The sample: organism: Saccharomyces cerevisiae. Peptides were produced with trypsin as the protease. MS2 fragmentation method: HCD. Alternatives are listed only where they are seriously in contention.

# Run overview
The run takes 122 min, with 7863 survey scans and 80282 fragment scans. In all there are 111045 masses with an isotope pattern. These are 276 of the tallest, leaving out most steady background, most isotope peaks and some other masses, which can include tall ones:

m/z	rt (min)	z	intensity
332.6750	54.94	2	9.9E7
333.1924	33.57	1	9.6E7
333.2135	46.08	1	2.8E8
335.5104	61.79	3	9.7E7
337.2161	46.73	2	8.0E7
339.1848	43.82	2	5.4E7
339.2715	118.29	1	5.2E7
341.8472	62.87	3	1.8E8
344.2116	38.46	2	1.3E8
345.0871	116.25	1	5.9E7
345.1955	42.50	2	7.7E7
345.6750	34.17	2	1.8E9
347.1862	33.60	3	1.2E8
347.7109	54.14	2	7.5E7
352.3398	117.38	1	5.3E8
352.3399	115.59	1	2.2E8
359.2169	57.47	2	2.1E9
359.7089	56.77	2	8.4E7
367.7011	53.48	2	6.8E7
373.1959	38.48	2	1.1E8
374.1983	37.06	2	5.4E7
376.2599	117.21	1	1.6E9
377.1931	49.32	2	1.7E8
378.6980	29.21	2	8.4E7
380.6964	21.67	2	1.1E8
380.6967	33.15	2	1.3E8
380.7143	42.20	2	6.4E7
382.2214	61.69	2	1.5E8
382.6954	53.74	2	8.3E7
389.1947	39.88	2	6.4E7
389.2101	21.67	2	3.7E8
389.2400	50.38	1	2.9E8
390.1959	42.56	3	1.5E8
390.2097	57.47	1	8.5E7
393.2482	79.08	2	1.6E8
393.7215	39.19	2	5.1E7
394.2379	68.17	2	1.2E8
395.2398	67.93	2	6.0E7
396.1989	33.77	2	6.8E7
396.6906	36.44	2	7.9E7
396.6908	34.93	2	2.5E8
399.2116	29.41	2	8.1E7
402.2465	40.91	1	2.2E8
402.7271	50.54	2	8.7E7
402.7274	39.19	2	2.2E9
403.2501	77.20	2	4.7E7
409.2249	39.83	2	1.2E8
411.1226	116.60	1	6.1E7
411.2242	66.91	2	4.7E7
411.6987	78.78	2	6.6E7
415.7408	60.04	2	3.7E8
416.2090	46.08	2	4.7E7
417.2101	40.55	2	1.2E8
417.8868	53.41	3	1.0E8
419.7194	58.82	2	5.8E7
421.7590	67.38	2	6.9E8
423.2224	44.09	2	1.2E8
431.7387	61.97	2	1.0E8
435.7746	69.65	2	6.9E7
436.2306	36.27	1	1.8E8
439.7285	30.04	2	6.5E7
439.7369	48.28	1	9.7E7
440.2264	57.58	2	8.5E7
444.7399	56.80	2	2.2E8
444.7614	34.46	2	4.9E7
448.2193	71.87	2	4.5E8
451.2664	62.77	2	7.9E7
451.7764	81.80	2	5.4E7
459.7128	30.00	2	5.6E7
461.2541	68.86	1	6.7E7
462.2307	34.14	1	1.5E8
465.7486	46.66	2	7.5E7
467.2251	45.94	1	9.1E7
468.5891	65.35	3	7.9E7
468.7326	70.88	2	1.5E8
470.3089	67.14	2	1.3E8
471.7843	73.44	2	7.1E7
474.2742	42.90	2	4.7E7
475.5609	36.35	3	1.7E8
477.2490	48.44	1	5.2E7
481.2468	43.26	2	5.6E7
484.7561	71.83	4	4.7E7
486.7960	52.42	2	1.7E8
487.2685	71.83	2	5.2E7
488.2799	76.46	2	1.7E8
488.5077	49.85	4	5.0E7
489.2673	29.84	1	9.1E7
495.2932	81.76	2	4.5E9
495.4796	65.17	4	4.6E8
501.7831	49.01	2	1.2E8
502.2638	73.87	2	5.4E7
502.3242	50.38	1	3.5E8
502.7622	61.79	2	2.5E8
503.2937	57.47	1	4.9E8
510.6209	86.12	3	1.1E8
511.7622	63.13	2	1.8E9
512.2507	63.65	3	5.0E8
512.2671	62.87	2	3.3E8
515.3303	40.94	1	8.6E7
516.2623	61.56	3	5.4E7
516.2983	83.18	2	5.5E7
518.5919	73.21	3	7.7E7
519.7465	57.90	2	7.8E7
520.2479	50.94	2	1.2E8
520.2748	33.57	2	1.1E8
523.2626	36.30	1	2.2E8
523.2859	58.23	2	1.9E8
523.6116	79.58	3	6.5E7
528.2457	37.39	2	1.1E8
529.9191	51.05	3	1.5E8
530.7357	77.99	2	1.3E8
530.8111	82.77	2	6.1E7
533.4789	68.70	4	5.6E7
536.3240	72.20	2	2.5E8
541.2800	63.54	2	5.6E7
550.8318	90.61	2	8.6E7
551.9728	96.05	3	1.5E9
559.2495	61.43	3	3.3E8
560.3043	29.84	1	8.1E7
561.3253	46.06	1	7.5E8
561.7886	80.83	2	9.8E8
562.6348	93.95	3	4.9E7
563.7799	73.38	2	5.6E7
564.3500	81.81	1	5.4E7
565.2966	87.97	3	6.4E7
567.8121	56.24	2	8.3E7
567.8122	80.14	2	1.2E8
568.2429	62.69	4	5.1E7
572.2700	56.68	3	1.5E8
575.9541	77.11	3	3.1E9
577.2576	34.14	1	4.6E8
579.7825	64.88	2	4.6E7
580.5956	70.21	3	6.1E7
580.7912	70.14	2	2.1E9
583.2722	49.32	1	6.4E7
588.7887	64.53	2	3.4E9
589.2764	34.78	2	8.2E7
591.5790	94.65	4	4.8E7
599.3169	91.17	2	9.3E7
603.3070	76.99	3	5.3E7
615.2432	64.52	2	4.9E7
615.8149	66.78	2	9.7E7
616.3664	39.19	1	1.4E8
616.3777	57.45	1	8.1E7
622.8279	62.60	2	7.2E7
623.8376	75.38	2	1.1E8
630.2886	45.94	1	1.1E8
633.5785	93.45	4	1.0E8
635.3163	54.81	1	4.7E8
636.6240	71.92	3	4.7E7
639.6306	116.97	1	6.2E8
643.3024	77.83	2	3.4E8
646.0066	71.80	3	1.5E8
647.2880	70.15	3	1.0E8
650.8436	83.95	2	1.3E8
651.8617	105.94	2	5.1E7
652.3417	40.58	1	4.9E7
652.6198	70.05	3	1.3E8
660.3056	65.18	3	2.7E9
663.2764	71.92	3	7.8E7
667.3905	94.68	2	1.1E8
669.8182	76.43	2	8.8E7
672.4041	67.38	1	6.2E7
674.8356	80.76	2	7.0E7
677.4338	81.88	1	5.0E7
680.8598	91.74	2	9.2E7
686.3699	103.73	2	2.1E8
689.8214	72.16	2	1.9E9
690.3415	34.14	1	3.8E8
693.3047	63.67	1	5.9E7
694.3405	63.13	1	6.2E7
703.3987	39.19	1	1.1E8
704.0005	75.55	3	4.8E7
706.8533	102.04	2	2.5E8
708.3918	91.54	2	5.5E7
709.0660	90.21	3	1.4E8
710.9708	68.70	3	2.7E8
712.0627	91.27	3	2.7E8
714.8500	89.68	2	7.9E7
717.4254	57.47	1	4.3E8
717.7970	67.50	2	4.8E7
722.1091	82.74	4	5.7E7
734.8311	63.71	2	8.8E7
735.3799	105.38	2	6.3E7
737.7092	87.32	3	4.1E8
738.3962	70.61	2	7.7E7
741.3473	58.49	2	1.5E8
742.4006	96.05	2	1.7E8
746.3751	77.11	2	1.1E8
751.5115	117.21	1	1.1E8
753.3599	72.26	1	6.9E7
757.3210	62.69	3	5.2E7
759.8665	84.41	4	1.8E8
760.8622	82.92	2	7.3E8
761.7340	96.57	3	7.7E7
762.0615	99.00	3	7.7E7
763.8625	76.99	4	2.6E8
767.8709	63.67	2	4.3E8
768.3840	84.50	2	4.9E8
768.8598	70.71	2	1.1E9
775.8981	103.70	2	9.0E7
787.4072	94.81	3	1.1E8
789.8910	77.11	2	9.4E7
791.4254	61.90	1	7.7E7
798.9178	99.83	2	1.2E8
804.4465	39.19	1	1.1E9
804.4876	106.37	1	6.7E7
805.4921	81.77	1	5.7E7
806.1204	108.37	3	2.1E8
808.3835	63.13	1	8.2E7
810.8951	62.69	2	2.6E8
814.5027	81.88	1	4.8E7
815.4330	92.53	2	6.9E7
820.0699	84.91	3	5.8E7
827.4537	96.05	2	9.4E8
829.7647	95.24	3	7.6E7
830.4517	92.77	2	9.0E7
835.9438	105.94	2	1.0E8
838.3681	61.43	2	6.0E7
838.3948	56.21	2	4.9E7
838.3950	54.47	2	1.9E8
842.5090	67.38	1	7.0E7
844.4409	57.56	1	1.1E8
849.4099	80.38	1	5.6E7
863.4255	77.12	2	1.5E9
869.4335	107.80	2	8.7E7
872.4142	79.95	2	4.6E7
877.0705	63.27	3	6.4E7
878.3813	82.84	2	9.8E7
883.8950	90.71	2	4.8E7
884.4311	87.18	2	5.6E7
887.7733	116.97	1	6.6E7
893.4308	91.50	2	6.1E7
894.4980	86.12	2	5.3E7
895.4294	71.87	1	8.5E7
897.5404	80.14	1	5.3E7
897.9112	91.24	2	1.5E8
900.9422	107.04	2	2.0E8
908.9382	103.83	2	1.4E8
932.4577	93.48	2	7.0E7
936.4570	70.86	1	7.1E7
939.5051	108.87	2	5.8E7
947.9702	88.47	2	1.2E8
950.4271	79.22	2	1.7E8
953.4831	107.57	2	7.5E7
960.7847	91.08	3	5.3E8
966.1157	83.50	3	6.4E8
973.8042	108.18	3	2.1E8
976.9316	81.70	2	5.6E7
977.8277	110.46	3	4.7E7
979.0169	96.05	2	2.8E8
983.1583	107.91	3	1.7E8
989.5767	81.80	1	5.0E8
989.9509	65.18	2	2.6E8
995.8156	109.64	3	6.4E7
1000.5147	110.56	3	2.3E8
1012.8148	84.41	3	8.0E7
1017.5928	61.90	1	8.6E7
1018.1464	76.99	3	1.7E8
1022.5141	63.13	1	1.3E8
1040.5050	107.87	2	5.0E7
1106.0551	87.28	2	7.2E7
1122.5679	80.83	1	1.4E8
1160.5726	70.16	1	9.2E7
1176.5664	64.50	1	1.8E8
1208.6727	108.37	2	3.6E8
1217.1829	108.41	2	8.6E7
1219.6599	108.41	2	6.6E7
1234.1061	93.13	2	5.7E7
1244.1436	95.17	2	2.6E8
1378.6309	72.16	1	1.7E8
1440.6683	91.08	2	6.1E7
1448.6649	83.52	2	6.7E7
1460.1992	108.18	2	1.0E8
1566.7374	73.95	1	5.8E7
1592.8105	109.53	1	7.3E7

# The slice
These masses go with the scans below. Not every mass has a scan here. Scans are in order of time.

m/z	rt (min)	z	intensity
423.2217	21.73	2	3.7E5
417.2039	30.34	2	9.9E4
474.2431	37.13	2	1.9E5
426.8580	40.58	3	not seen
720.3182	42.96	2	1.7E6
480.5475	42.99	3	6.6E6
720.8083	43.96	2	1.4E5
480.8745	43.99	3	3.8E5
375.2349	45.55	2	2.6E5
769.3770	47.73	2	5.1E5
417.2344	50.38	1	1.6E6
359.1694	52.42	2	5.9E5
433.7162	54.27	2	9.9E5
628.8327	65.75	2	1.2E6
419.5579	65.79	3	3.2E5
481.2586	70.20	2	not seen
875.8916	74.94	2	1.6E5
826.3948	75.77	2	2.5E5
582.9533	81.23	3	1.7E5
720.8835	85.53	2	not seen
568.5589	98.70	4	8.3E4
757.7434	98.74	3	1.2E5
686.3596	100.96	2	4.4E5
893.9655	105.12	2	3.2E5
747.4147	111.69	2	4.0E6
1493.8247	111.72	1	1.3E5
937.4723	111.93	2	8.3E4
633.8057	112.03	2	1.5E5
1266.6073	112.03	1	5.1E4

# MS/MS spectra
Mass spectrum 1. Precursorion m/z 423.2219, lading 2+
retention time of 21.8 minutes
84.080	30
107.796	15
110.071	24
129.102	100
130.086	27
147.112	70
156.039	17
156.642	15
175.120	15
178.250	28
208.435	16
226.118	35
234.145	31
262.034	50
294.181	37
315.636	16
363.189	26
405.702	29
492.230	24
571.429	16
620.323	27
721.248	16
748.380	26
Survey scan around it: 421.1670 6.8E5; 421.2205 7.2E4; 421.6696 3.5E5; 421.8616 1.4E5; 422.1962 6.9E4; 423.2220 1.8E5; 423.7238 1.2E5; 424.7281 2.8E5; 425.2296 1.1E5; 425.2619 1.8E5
Top hit: PQKEESK - very high, 99%
Matched peaks: 147.112 y1, 234.145 y2, 363.189 y3, 492.230 y4, 620.323 y5, 748.380 y6, 226.118 b2, 129.102 y1-H2O, 130.086 y1-NH3, 84.080 immonium K-NH3

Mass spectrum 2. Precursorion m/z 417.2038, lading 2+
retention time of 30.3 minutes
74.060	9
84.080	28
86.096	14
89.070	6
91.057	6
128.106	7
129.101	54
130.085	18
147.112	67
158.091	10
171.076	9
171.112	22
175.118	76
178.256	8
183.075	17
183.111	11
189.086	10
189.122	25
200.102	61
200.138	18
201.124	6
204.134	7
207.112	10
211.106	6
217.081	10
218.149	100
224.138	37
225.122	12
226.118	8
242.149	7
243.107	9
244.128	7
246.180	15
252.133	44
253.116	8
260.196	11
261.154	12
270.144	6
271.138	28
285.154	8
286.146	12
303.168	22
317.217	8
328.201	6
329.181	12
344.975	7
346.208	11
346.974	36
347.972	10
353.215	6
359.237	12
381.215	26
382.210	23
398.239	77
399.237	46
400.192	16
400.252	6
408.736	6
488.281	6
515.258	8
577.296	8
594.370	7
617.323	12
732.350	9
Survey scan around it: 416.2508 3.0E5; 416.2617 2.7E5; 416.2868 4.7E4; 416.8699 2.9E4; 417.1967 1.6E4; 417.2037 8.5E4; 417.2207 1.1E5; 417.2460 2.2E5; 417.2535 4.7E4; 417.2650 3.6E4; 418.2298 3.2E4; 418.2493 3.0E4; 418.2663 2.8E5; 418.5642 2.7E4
Top hit: TDENGVAK - very high, 99%
Matched peaks: 147.112 y1, 218.149 y2, 317.217 y3, 488.281 y5, 617.323 y6, 732.350 y7, 217.081 b2, 129.101 y1-H2O, 130.085 y1-NH3, 200.138 y2-H2O, 201.124 y2-NH3, 74.060 a1, 189.086 a2, 271.138 internal-NGV, 84.080 immonium K-NH3

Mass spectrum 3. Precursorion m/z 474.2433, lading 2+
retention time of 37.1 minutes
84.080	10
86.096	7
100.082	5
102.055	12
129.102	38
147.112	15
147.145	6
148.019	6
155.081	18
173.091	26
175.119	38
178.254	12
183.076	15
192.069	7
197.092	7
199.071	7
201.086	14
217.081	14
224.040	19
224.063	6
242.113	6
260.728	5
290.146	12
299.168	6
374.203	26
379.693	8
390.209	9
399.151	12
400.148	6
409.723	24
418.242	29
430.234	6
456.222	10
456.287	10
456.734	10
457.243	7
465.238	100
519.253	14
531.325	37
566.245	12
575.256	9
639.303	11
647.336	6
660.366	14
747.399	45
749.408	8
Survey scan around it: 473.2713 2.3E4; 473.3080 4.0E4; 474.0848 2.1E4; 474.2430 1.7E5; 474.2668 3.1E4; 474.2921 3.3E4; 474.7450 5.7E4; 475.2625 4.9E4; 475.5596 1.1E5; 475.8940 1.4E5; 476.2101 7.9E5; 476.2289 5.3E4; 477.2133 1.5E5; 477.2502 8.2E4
Top hit: EASELKDR - very high, 99%
Matched peaks: 175.119 y1, 290.146 y2, 418.242 y3, 531.325 y4, 660.366 y5, 747.399 y6, 374.203 y6 2+, 409.723 y7 2+, 201.086 b2, 183.076 b2-H2O, 399.151 b4-H2O, 102.055 a1, 173.091 a2, 465.238 parent-H2O 2+, 199.071 internal-SE-H2O, 217.081 internal-SE, 84.080 immonium K-NH3, 86.096 immonium L/I

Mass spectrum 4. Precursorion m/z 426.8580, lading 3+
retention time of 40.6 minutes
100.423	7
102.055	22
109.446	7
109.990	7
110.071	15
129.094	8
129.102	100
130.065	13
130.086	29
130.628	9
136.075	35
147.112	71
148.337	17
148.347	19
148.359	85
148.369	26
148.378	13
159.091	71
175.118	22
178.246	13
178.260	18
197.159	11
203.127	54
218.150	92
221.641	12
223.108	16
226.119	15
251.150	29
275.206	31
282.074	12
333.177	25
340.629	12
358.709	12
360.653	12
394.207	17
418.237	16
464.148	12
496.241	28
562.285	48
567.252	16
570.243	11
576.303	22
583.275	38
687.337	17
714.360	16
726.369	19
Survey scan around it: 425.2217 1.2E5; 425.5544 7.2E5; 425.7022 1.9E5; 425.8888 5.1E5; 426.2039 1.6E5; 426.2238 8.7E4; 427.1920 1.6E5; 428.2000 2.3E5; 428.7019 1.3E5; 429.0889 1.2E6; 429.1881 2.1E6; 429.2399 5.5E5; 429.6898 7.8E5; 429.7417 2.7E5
Top hit: LHDSNESYDAK - very high, 99%
Matched peaks: 147.112 y1, 218.150 y2, 333.177 y3, 496.241 y4, 583.275 y5, 251.150 b2, 567.252 b5, 129.102 y1-H2O, 130.086 y1-NH3, 102.055 immonium E, 110.071 immonium H, 136.075 immonium Y

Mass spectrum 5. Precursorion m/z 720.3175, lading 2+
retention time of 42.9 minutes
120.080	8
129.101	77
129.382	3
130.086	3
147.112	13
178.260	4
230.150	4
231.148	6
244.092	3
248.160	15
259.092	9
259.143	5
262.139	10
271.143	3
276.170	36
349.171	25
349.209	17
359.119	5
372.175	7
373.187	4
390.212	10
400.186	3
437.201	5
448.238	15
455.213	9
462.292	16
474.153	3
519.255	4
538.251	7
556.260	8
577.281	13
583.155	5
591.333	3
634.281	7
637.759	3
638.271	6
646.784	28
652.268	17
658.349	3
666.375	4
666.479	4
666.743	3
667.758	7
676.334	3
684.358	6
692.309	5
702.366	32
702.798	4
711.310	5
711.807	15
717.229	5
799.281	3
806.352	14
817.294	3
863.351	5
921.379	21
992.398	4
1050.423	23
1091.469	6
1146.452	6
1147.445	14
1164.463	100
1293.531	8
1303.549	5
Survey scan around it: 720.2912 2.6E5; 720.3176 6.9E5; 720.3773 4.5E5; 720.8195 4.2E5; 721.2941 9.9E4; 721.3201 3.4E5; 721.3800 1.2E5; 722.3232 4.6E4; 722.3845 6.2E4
Top hit: FKNEDNDEVSDK - very high, 99%
Matched peaks: 147.112 y1, 262.139 y2, 349.171 y3, 448.238 y4, 577.281 y5, 692.309 y6, 806.352 y7, 921.379 y8, 1050.423 y9, 1164.463 y10, 646.784 y11 2+, 276.170 b2, 390.212 b3, 519.255 b4, 634.281 b5, 863.351 b7, 992.398 b8, 1091.469 b9, 1293.531 b11, 129.101 y1-H2O, 130.086 y1-NH3, 1146.452 y10-H2O, 1147.445 y10-NH3, 259.143 b2-NH3, 373.187 b3-NH3, 711.310 parent-H2O 2+, 711.807 parent-NH3 2+, 244.092 internal-NE, 359.119 internal-NED, 120.080 immonium F

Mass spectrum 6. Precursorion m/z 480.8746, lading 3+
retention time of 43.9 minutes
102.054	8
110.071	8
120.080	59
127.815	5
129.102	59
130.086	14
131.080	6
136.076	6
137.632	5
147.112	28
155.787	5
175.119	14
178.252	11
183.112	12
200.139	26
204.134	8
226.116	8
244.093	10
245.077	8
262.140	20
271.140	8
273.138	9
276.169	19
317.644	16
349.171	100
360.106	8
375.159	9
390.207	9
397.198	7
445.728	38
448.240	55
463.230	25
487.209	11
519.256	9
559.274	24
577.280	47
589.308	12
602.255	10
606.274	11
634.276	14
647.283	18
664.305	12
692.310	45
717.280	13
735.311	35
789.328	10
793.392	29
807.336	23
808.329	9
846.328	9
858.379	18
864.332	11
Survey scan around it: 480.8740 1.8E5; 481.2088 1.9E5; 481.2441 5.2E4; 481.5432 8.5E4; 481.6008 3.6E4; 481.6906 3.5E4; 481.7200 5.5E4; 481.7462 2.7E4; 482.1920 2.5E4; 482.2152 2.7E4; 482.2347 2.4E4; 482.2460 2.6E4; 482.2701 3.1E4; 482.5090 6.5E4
Against scan 5, the neutral mass is about 0.98 Da heavier. Shared peaks include scan 5's b4, b5, y1, y2, y3, y4, y5 and y6. Shifted by that mass, divided by the ion's charge: scan 5's b7 to 864.332, y7 to 807.336, y11 2+ to 647.283.
Top hit: FKNEDN(+0.98)DEVSDK - very high, 99%
Matched peaks: 147.112 y1, 262.140 y2, 349.171 y3, 448.240 y4, 577.280 y5, 692.310 y6, 807.336 y7, 647.283 y11 2+, 276.169 b2, 390.207 b3, 519.256 b4, 634.276 b5, 317.644 b5 2+, 375.159 b6 2+, 864.332 b7, 129.102 y1-H2O, 130.086 y1-NH3, 559.274 y5-H2O, 789.328 y7-H2O, 846.328 b7-H2O, 244.093 internal-NE, 245.077 internal-ED, 360.106 internal-EDN(+0.98), 102.054 immonium E, 120.080 immonium F

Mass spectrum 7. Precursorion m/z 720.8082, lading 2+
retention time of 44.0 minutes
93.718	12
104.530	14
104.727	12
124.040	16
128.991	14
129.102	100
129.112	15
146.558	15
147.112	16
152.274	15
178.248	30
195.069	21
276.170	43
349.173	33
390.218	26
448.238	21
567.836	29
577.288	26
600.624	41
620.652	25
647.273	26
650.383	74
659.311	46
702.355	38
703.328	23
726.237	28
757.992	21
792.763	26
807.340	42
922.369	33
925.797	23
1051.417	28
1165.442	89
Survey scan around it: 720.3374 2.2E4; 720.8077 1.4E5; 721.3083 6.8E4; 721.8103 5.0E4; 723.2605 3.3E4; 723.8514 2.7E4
The same neutral mass as scan 6, in a different charge state and at about the same time. Recurring here: scan 6's b2, b3, y1, y3, y4, y5, y7 and y11 2+.
Top hit: FKNEDN(+0.98)DEVSDK - high, 95%
Matched peaks: 147.112 y1, 349.173 y3, 448.238 y4, 577.288 y5, 807.340 y7, 922.369 y8, 1051.417 y9, 1165.442 y10, 647.273 y11 2+, 276.170 b2, 390.218 b3, 129.102 y1-H2O

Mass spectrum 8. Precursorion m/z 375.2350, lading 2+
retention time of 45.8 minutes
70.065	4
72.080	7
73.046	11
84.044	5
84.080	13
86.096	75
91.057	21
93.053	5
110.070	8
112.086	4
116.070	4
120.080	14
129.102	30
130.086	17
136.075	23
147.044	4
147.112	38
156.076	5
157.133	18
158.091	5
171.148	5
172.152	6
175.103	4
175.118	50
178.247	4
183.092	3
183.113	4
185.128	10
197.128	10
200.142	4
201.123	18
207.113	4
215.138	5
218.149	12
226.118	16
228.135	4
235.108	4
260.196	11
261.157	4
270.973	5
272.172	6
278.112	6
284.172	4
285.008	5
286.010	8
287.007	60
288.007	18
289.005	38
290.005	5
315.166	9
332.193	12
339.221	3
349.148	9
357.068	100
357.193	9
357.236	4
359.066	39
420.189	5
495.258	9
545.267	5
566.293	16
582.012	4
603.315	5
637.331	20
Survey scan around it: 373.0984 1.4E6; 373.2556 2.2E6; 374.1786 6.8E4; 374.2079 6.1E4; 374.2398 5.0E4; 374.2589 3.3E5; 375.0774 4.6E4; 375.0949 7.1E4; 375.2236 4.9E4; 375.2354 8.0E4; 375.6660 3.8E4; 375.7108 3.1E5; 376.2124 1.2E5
Top hit: not identified

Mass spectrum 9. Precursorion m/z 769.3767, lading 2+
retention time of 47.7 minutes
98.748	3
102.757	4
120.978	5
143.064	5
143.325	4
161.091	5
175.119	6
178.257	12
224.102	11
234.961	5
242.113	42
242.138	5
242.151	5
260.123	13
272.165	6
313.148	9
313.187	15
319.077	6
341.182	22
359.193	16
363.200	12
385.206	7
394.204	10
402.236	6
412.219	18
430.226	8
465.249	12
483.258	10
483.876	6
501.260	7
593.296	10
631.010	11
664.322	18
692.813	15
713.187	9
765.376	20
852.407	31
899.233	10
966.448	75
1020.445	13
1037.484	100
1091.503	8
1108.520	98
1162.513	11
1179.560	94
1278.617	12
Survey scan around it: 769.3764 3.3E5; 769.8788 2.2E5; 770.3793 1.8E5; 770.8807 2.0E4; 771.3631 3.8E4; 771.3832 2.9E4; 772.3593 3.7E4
Top hit: ASTVAAANSTATETSR - very high, 99%
Matched peaks: 175.119 y1, 363.200 y3, 593.296 y5, 664.322 y6, 765.376 y7, 852.407 y8, 966.448 y9, 1037.484 y10, 1108.520 y11, 1179.560 y12, 1278.617 y13, 260.123 b3, 359.193 b4, 430.226 b5, 501.260 b6, 1020.445 y10-NH3, 1091.503 y11-NH3, 1162.513 y12-NH3, 242.113 b3-H2O, 341.182 b4-H2O, 412.219 b5-H2O, 483.258 b6-H2O, 402.236 a5, 242.151 internal-VAA, 313.187 internal-VAAA

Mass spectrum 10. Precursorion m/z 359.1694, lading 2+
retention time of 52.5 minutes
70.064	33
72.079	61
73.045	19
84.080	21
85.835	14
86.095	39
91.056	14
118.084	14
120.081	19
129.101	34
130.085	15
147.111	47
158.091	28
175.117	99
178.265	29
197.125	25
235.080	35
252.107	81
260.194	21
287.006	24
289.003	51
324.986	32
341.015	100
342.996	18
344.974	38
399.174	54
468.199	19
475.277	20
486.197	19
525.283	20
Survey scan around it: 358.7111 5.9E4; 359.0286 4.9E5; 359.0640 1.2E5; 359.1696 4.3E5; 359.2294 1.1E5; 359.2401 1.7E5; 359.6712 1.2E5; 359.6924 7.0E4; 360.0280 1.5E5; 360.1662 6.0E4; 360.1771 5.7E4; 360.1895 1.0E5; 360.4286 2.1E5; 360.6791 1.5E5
Top hit: unknown

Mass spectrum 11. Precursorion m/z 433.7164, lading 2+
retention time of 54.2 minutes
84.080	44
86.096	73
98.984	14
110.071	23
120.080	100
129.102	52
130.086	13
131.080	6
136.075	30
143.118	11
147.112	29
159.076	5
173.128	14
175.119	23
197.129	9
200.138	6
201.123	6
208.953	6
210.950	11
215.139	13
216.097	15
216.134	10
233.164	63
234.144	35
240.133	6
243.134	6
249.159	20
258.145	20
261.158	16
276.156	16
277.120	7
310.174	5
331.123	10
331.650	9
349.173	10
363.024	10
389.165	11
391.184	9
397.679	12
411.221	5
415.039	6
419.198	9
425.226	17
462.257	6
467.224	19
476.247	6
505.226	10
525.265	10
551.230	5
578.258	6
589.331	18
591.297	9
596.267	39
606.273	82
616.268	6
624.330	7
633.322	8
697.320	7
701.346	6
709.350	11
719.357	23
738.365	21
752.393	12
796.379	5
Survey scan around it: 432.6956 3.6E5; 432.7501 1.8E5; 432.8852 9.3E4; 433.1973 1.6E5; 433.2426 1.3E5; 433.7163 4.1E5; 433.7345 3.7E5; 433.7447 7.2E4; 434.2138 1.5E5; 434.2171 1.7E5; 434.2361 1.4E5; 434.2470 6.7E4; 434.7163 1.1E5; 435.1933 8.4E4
Top hit: FLTNDEK - very high, 99%
Matched peaks: 147.112 y1, 276.156 y2, 391.184 y3, 505.226 y4, 606.273 y5, 719.357 y6, 261.158 b2, 476.247 b4, 129.102 y1-H2O, 130.086 y1-NH3, 258.145 y2-H2O, 701.346 y6-H2O, 233.164 a2, 197.129 internal-LT-H2O, 215.139 internal-LT, 216.097 internal-TN, 331.123 internal-TND, 84.080 immonium K-NH3, 86.096 immonium L/I, 120.080 immonium F
Probably co-isolated: KFEIDSK (2+), giving 234.144 y2, 349.173 y3, 462.257 y4, 591.297 y5, 633.322 b5, 738.365 y6

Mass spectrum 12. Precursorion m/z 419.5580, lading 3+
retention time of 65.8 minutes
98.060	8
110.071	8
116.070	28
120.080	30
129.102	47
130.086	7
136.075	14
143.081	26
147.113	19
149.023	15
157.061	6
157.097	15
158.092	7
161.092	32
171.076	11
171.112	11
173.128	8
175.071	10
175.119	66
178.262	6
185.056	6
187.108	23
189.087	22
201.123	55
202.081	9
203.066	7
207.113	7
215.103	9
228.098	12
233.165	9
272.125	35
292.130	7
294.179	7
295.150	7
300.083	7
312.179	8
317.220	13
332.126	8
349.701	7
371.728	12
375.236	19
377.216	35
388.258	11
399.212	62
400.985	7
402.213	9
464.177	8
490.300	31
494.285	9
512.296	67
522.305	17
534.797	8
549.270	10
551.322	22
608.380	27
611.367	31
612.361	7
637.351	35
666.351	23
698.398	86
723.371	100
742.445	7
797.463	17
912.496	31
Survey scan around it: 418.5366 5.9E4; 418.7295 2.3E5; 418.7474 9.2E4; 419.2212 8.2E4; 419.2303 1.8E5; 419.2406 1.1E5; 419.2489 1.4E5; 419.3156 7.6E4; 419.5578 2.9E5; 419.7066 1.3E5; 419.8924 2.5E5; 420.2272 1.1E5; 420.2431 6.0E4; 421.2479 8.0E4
Top hit: STGVDVSVISHR - very high, 99%
Matched peaks: 175.119 y1, 312.179 y2, 399.212 y3, 512.296 y4, 611.367 y5, 698.398 y6, 349.701 y6 2+, 797.463 y7, 912.496 y8, 534.797 y10 2+, 189.087 b2, 158.092 y1-NH3, 295.150 y2-NH3, 494.285 y4-H2O, 171.076 b2-H2O, 228.098 b3-H2O, 161.092 a2, 272.125 internal-GVD, 110.071 immonium H

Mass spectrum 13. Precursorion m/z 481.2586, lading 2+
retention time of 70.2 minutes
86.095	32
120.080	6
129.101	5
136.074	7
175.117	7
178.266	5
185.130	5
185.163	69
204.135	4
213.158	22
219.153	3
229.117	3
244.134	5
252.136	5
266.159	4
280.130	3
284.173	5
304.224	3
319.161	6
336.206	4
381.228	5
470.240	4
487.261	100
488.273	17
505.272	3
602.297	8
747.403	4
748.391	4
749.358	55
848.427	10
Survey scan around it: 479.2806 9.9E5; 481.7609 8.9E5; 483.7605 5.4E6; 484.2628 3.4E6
Top hit: IVFDPNTR - very high, 99%
Matched peaks: 175.117 y1, 487.261 y4, 244.134 y4 2+, 602.297 y5, 749.358 y6, 848.427 y7, 213.158 b2, 470.240 y4-NH3, 185.163 a2, 86.095 immonium L/I, 120.080 immonium F

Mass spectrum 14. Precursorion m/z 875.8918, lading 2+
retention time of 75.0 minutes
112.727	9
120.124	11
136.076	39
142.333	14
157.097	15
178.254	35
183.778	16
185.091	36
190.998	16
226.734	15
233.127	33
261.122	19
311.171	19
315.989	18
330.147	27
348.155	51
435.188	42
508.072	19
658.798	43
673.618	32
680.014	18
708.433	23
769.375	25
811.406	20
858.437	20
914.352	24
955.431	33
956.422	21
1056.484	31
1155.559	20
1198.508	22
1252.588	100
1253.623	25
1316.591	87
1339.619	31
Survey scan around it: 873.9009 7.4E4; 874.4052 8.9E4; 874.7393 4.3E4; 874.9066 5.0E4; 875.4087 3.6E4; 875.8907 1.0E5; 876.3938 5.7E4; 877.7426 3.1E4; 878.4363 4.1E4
Top hit: SPYSPYTGEGM(+15.99)LYNR - high, 90%
Matched peaks: 769.375 y6, 955.431 y8, 1056.484 y9, 1316.591 y11, 658.798 y11 2+, 185.091 b2, 348.155 b3, 435.188 b4, 1252.588 y11-CH4SO, 1339.619 y12-CH4SO, 330.147 b3-H2O, 157.097 a2, 233.127 internal-PY-CO, 261.122 internal-PY, 136.076 immonium Y

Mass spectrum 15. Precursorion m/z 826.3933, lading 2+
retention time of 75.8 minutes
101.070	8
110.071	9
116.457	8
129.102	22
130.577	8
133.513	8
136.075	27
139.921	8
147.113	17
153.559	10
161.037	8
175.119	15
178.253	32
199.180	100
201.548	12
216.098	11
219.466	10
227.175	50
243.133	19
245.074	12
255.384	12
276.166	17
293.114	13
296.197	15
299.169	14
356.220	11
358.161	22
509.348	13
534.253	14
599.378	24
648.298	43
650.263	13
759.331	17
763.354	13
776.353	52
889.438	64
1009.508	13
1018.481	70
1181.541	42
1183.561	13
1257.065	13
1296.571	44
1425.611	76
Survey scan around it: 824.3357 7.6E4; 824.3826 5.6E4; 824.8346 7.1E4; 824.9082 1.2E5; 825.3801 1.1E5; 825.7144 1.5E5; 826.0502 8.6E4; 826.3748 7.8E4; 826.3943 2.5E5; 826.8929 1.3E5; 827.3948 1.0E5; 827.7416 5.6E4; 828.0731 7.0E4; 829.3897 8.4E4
Top hit: ILEDYELQNEETR - very high, 99%
Matched peaks: 175.119 y1, 276.166 y2, 534.253 y4, 648.298 y5, 776.353 y6, 889.438 y7, 1018.481 y8, 1181.541 y9, 1296.571 y10, 1425.611 y11, 227.175 b2, 356.220 b3, 763.354 b6, 759.331 y6-NH3, 199.180 a2, 243.133 internal-LE, 293.114 internal-YE, 358.161 internal-LED, 101.070 immonium Q, 136.075 immonium Y

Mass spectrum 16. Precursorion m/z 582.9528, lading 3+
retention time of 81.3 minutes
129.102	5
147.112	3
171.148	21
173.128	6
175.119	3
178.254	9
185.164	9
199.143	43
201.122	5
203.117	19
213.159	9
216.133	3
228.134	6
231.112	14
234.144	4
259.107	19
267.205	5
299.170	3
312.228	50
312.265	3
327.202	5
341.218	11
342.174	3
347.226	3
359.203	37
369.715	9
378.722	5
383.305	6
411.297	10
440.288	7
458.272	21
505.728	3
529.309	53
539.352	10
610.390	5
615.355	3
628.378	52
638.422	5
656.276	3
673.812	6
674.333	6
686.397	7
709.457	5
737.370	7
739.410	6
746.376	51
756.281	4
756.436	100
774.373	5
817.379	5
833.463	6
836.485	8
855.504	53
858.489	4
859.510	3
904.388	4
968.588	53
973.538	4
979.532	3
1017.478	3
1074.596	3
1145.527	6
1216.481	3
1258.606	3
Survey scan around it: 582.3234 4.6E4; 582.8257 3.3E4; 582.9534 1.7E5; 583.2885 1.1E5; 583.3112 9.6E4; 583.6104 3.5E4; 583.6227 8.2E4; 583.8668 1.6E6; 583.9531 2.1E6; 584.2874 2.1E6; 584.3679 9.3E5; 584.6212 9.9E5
Top hit: LSSILQNEHDYWNK - high, 90%
Matched peaks: 147.112 y1, 673.812 y10 2+, 817.379 y13 2+, 201.122 b2, 129.102 y1-H2O, 173.128 a2
Probably co-isolated: VVLVQVAVPSR (2+), giving 175.119 y1, 199.143 b2, 312.228 b3, 359.203 y3, 411.297 b4, 458.272 y4, 529.309 y5, 539.352 b5, 628.378 y6, 638.422 b6, 709.457 b7, 756.436 y7, 855.504 y8, 968.588 y9

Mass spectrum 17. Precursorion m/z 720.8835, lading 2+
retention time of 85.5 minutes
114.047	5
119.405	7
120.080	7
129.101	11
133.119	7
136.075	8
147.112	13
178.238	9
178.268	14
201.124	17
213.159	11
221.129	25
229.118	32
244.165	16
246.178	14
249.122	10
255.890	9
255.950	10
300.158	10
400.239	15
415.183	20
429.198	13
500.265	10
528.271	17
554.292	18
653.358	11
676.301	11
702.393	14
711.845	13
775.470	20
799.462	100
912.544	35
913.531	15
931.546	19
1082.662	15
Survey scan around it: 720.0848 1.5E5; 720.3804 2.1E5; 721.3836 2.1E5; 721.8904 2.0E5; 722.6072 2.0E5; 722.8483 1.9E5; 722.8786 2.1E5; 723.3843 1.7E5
Top hit: TFNM(+15.99)GVGM(+15.99)VLIVK - high, 90%
Matched peaks: 147.112 y1, 246.178 y2, 775.470 y7, 931.546 y9, 249.122 b2, 129.101 y1-H2O, 221.129 a2, 120.080 immonium F

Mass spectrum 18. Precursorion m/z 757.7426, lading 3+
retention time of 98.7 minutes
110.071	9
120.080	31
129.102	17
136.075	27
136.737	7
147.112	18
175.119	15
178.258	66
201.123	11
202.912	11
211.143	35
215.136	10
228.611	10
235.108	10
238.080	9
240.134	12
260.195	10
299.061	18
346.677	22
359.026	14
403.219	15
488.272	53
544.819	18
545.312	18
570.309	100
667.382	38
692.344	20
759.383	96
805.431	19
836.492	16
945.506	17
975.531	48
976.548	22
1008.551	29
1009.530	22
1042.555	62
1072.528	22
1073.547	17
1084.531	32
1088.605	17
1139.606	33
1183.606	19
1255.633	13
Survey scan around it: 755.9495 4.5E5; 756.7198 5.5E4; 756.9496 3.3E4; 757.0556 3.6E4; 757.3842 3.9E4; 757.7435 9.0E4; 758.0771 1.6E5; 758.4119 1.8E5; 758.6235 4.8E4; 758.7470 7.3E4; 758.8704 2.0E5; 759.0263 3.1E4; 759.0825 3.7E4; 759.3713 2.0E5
Top hit: SRHPDVILGIVSNTDPIFYK - high, 90%
Matched peaks: 147.112 y1, 667.382 y5, 1084.531 y9, 1183.606 y10, 692.344 b6, 346.677 b6 2+, 805.431 b7, 403.219 b7 2+, 975.531 b9, 488.272 b9 2+, 1088.605 b10, 544.819 b10 2+, 129.102 y1-H2O, 110.071 immonium H, 120.080 immonium F, 136.075 immonium Y

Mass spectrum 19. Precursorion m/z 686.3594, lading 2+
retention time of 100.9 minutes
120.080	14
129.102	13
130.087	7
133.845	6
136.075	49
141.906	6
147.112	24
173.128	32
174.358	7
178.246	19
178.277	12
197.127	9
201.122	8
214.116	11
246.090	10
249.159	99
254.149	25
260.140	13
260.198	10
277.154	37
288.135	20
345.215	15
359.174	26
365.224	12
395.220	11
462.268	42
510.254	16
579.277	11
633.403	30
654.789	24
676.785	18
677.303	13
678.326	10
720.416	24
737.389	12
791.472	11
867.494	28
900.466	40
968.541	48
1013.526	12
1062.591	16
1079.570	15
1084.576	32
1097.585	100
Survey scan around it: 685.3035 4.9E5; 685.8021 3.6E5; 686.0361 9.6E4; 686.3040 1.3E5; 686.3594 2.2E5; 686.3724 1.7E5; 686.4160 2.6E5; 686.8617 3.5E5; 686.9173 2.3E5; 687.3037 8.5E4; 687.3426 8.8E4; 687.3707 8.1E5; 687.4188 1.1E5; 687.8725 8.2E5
Top hit: IC[+71.0371]AIYAGFPAFK - high, 90%
Matched peaks: 147.112 y1, 365.224 y3, 462.268 y4, 737.389 y7, 900.466 y8, 1013.526 y9, 1084.576 y10, 288.135 b2, 359.174 b3, 129.102 y1-H2O, 130.087 y1-NH3, 277.154 y2-NH3, 260.140 a2, 120.080 immonium F, 136.075 immonium Y

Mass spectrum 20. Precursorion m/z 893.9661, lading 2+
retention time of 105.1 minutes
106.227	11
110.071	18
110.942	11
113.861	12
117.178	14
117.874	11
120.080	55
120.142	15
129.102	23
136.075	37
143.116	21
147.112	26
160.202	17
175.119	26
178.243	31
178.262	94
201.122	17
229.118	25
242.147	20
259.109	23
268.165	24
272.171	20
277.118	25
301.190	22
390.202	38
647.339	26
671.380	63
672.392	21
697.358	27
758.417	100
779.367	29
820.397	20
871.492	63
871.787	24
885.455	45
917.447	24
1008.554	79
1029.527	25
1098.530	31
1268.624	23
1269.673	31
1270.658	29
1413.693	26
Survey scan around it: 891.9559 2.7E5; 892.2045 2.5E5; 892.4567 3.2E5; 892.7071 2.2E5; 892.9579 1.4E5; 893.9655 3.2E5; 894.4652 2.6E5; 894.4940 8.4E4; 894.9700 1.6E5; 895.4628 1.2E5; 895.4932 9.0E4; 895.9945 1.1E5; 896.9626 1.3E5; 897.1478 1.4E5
Top hit: (+42.01)-SFLQNFHISPGQTIR - very high, 99%
Matched peaks: 175.119 y1, 671.380 y6, 758.417 y7, 871.492 y8, 1008.554 y9, 1269.673 y11, 277.118 b2, 390.202 b3, 779.367 b6, 1029.527 b8, 259.109 b2-H2O, 1098.530 b9-H2O, 885.455 parent-NH3 2+, 201.122 internal-IS, 110.071 immonium H, 120.080 immonium F

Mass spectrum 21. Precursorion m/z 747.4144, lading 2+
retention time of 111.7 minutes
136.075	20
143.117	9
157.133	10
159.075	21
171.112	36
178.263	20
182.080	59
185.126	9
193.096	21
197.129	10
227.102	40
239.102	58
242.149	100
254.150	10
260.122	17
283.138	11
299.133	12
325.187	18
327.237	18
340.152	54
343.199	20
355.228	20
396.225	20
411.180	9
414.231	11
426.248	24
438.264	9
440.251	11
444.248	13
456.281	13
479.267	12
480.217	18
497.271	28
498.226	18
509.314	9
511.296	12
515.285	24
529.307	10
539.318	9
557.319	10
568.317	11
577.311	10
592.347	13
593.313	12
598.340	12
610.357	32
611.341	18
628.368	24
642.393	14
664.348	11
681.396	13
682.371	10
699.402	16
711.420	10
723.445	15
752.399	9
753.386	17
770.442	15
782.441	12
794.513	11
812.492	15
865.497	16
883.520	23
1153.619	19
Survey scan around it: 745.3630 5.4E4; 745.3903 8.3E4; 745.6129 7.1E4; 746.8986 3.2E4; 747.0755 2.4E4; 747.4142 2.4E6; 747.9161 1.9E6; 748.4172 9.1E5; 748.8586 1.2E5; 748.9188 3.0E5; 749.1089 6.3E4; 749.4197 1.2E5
Top hit: GLAITTAIAALSATGY - very high, 99%
Matched peaks: 182.080 y1, 239.102 y2, 340.152 y3, 411.180 y4, 498.226 y5, 753.386 y8, 171.112 b2, 242.149 b3, 355.228 b4, 456.281 b5, 557.319 b6, 628.368 b7, 812.492 b9, 883.520 b10, 480.217 y5-H2O, 438.264 b5-H2O, 539.318 b6-H2O, 610.357 b7-H2O, 723.445 b8-H2O, 143.117 a2, 327.237 a4, 157.133 internal-LA-CO, 159.075 internal-SA, 185.126 internal-LA, 260.122 internal-SAT, 343.199 internal-AALS, 136.075 immonium Y

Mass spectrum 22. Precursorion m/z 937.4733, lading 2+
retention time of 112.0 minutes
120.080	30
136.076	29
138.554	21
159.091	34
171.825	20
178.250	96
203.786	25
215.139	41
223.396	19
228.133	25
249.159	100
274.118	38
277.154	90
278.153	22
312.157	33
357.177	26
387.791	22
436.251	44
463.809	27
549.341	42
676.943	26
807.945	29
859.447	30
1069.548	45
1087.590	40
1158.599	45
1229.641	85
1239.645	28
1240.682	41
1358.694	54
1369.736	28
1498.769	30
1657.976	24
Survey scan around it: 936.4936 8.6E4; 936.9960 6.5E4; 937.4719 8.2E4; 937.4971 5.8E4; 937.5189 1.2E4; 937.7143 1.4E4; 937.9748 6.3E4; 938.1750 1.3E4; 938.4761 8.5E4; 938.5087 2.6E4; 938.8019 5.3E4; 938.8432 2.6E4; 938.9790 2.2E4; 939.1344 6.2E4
Top hit: ELSWEAADLFYFALAK - high, 90%
Matched peaks: 549.341 y5, 1087.590 y9, 1158.599 y10, 1229.641 y11, 1358.694 y12, 312.157 b3-H2O, 215.139 a2, 120.080 immonium F, 136.076 immonium Y, 159.091 immonium W

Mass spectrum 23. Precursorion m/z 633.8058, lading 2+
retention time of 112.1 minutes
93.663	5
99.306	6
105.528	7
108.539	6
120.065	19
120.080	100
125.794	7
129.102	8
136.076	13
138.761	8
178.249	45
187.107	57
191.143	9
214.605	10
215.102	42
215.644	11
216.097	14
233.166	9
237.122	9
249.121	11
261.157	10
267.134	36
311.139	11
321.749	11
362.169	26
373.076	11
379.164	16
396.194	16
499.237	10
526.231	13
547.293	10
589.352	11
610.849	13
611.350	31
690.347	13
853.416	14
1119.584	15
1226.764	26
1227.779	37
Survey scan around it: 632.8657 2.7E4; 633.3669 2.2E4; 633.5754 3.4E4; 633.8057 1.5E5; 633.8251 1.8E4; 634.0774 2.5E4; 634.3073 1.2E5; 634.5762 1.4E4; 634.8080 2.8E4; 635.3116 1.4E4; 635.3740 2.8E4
Top hit: DVFLSQYFFT - very high, 99%
Matched peaks: 120.065 y1, 267.134 y2, 215.102 b2, 362.169 b3, 690.347 b6, 853.416 b7, 249.121 y2-H2O, 396.194 y3-H2O, 187.107 a2, 216.097 internal-SQ, 233.166 internal-FL-CO, 261.157 internal-FL, 311.139 internal-YF, 379.164 internal-SQY, 526.231 internal-SQYF, 120.080 immonium F, 136.076 immonium Y

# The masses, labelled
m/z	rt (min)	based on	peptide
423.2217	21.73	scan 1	PQKEESK
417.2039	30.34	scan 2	TDENGVAK
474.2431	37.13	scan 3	EASELKDR
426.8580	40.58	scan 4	LHDSNESYDAK
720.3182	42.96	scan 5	FKNEDNDEVSDK
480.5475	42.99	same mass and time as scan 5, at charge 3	FKNEDNDEVSDK
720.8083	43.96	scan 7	FKNEDN(+0.98)DEVSDK
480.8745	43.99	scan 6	FKNEDN(+0.98)DEVSDK
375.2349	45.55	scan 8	unlabelled
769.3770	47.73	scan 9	ASTVAAANSTATETSR
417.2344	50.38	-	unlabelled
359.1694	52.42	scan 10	unlabelled
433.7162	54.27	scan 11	FLTNDEK
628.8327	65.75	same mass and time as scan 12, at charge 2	STGVDVSVISHR
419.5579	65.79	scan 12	STGVDVSVISHR
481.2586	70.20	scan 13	IVFDPNTR
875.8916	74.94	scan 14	SPYSPYTGEGM(+15.99)LYNR
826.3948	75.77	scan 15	ILEDYELQNEETR
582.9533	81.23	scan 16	LSSILQNEHDYWNK
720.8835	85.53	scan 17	TFNM(+15.99)GVGM(+15.99)VLIVK
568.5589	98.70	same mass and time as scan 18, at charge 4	SRHPDVILGIVSNTDPIFYK
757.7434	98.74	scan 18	SRHPDVILGIVSNTDPIFYK
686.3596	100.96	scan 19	IC[+71.0371]AIYAGFPAFK
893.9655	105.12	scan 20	(+42.01)-SFLQNFHISPGQTIR
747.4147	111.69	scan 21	GLAITTAIAALSATGY
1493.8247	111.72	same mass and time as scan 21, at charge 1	GLAITTAIAALSATGY
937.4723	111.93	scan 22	ELSWEAADLFYFALAK
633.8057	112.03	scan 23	DVFLSQYFFT
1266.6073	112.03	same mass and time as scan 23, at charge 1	DVFLSQYFFT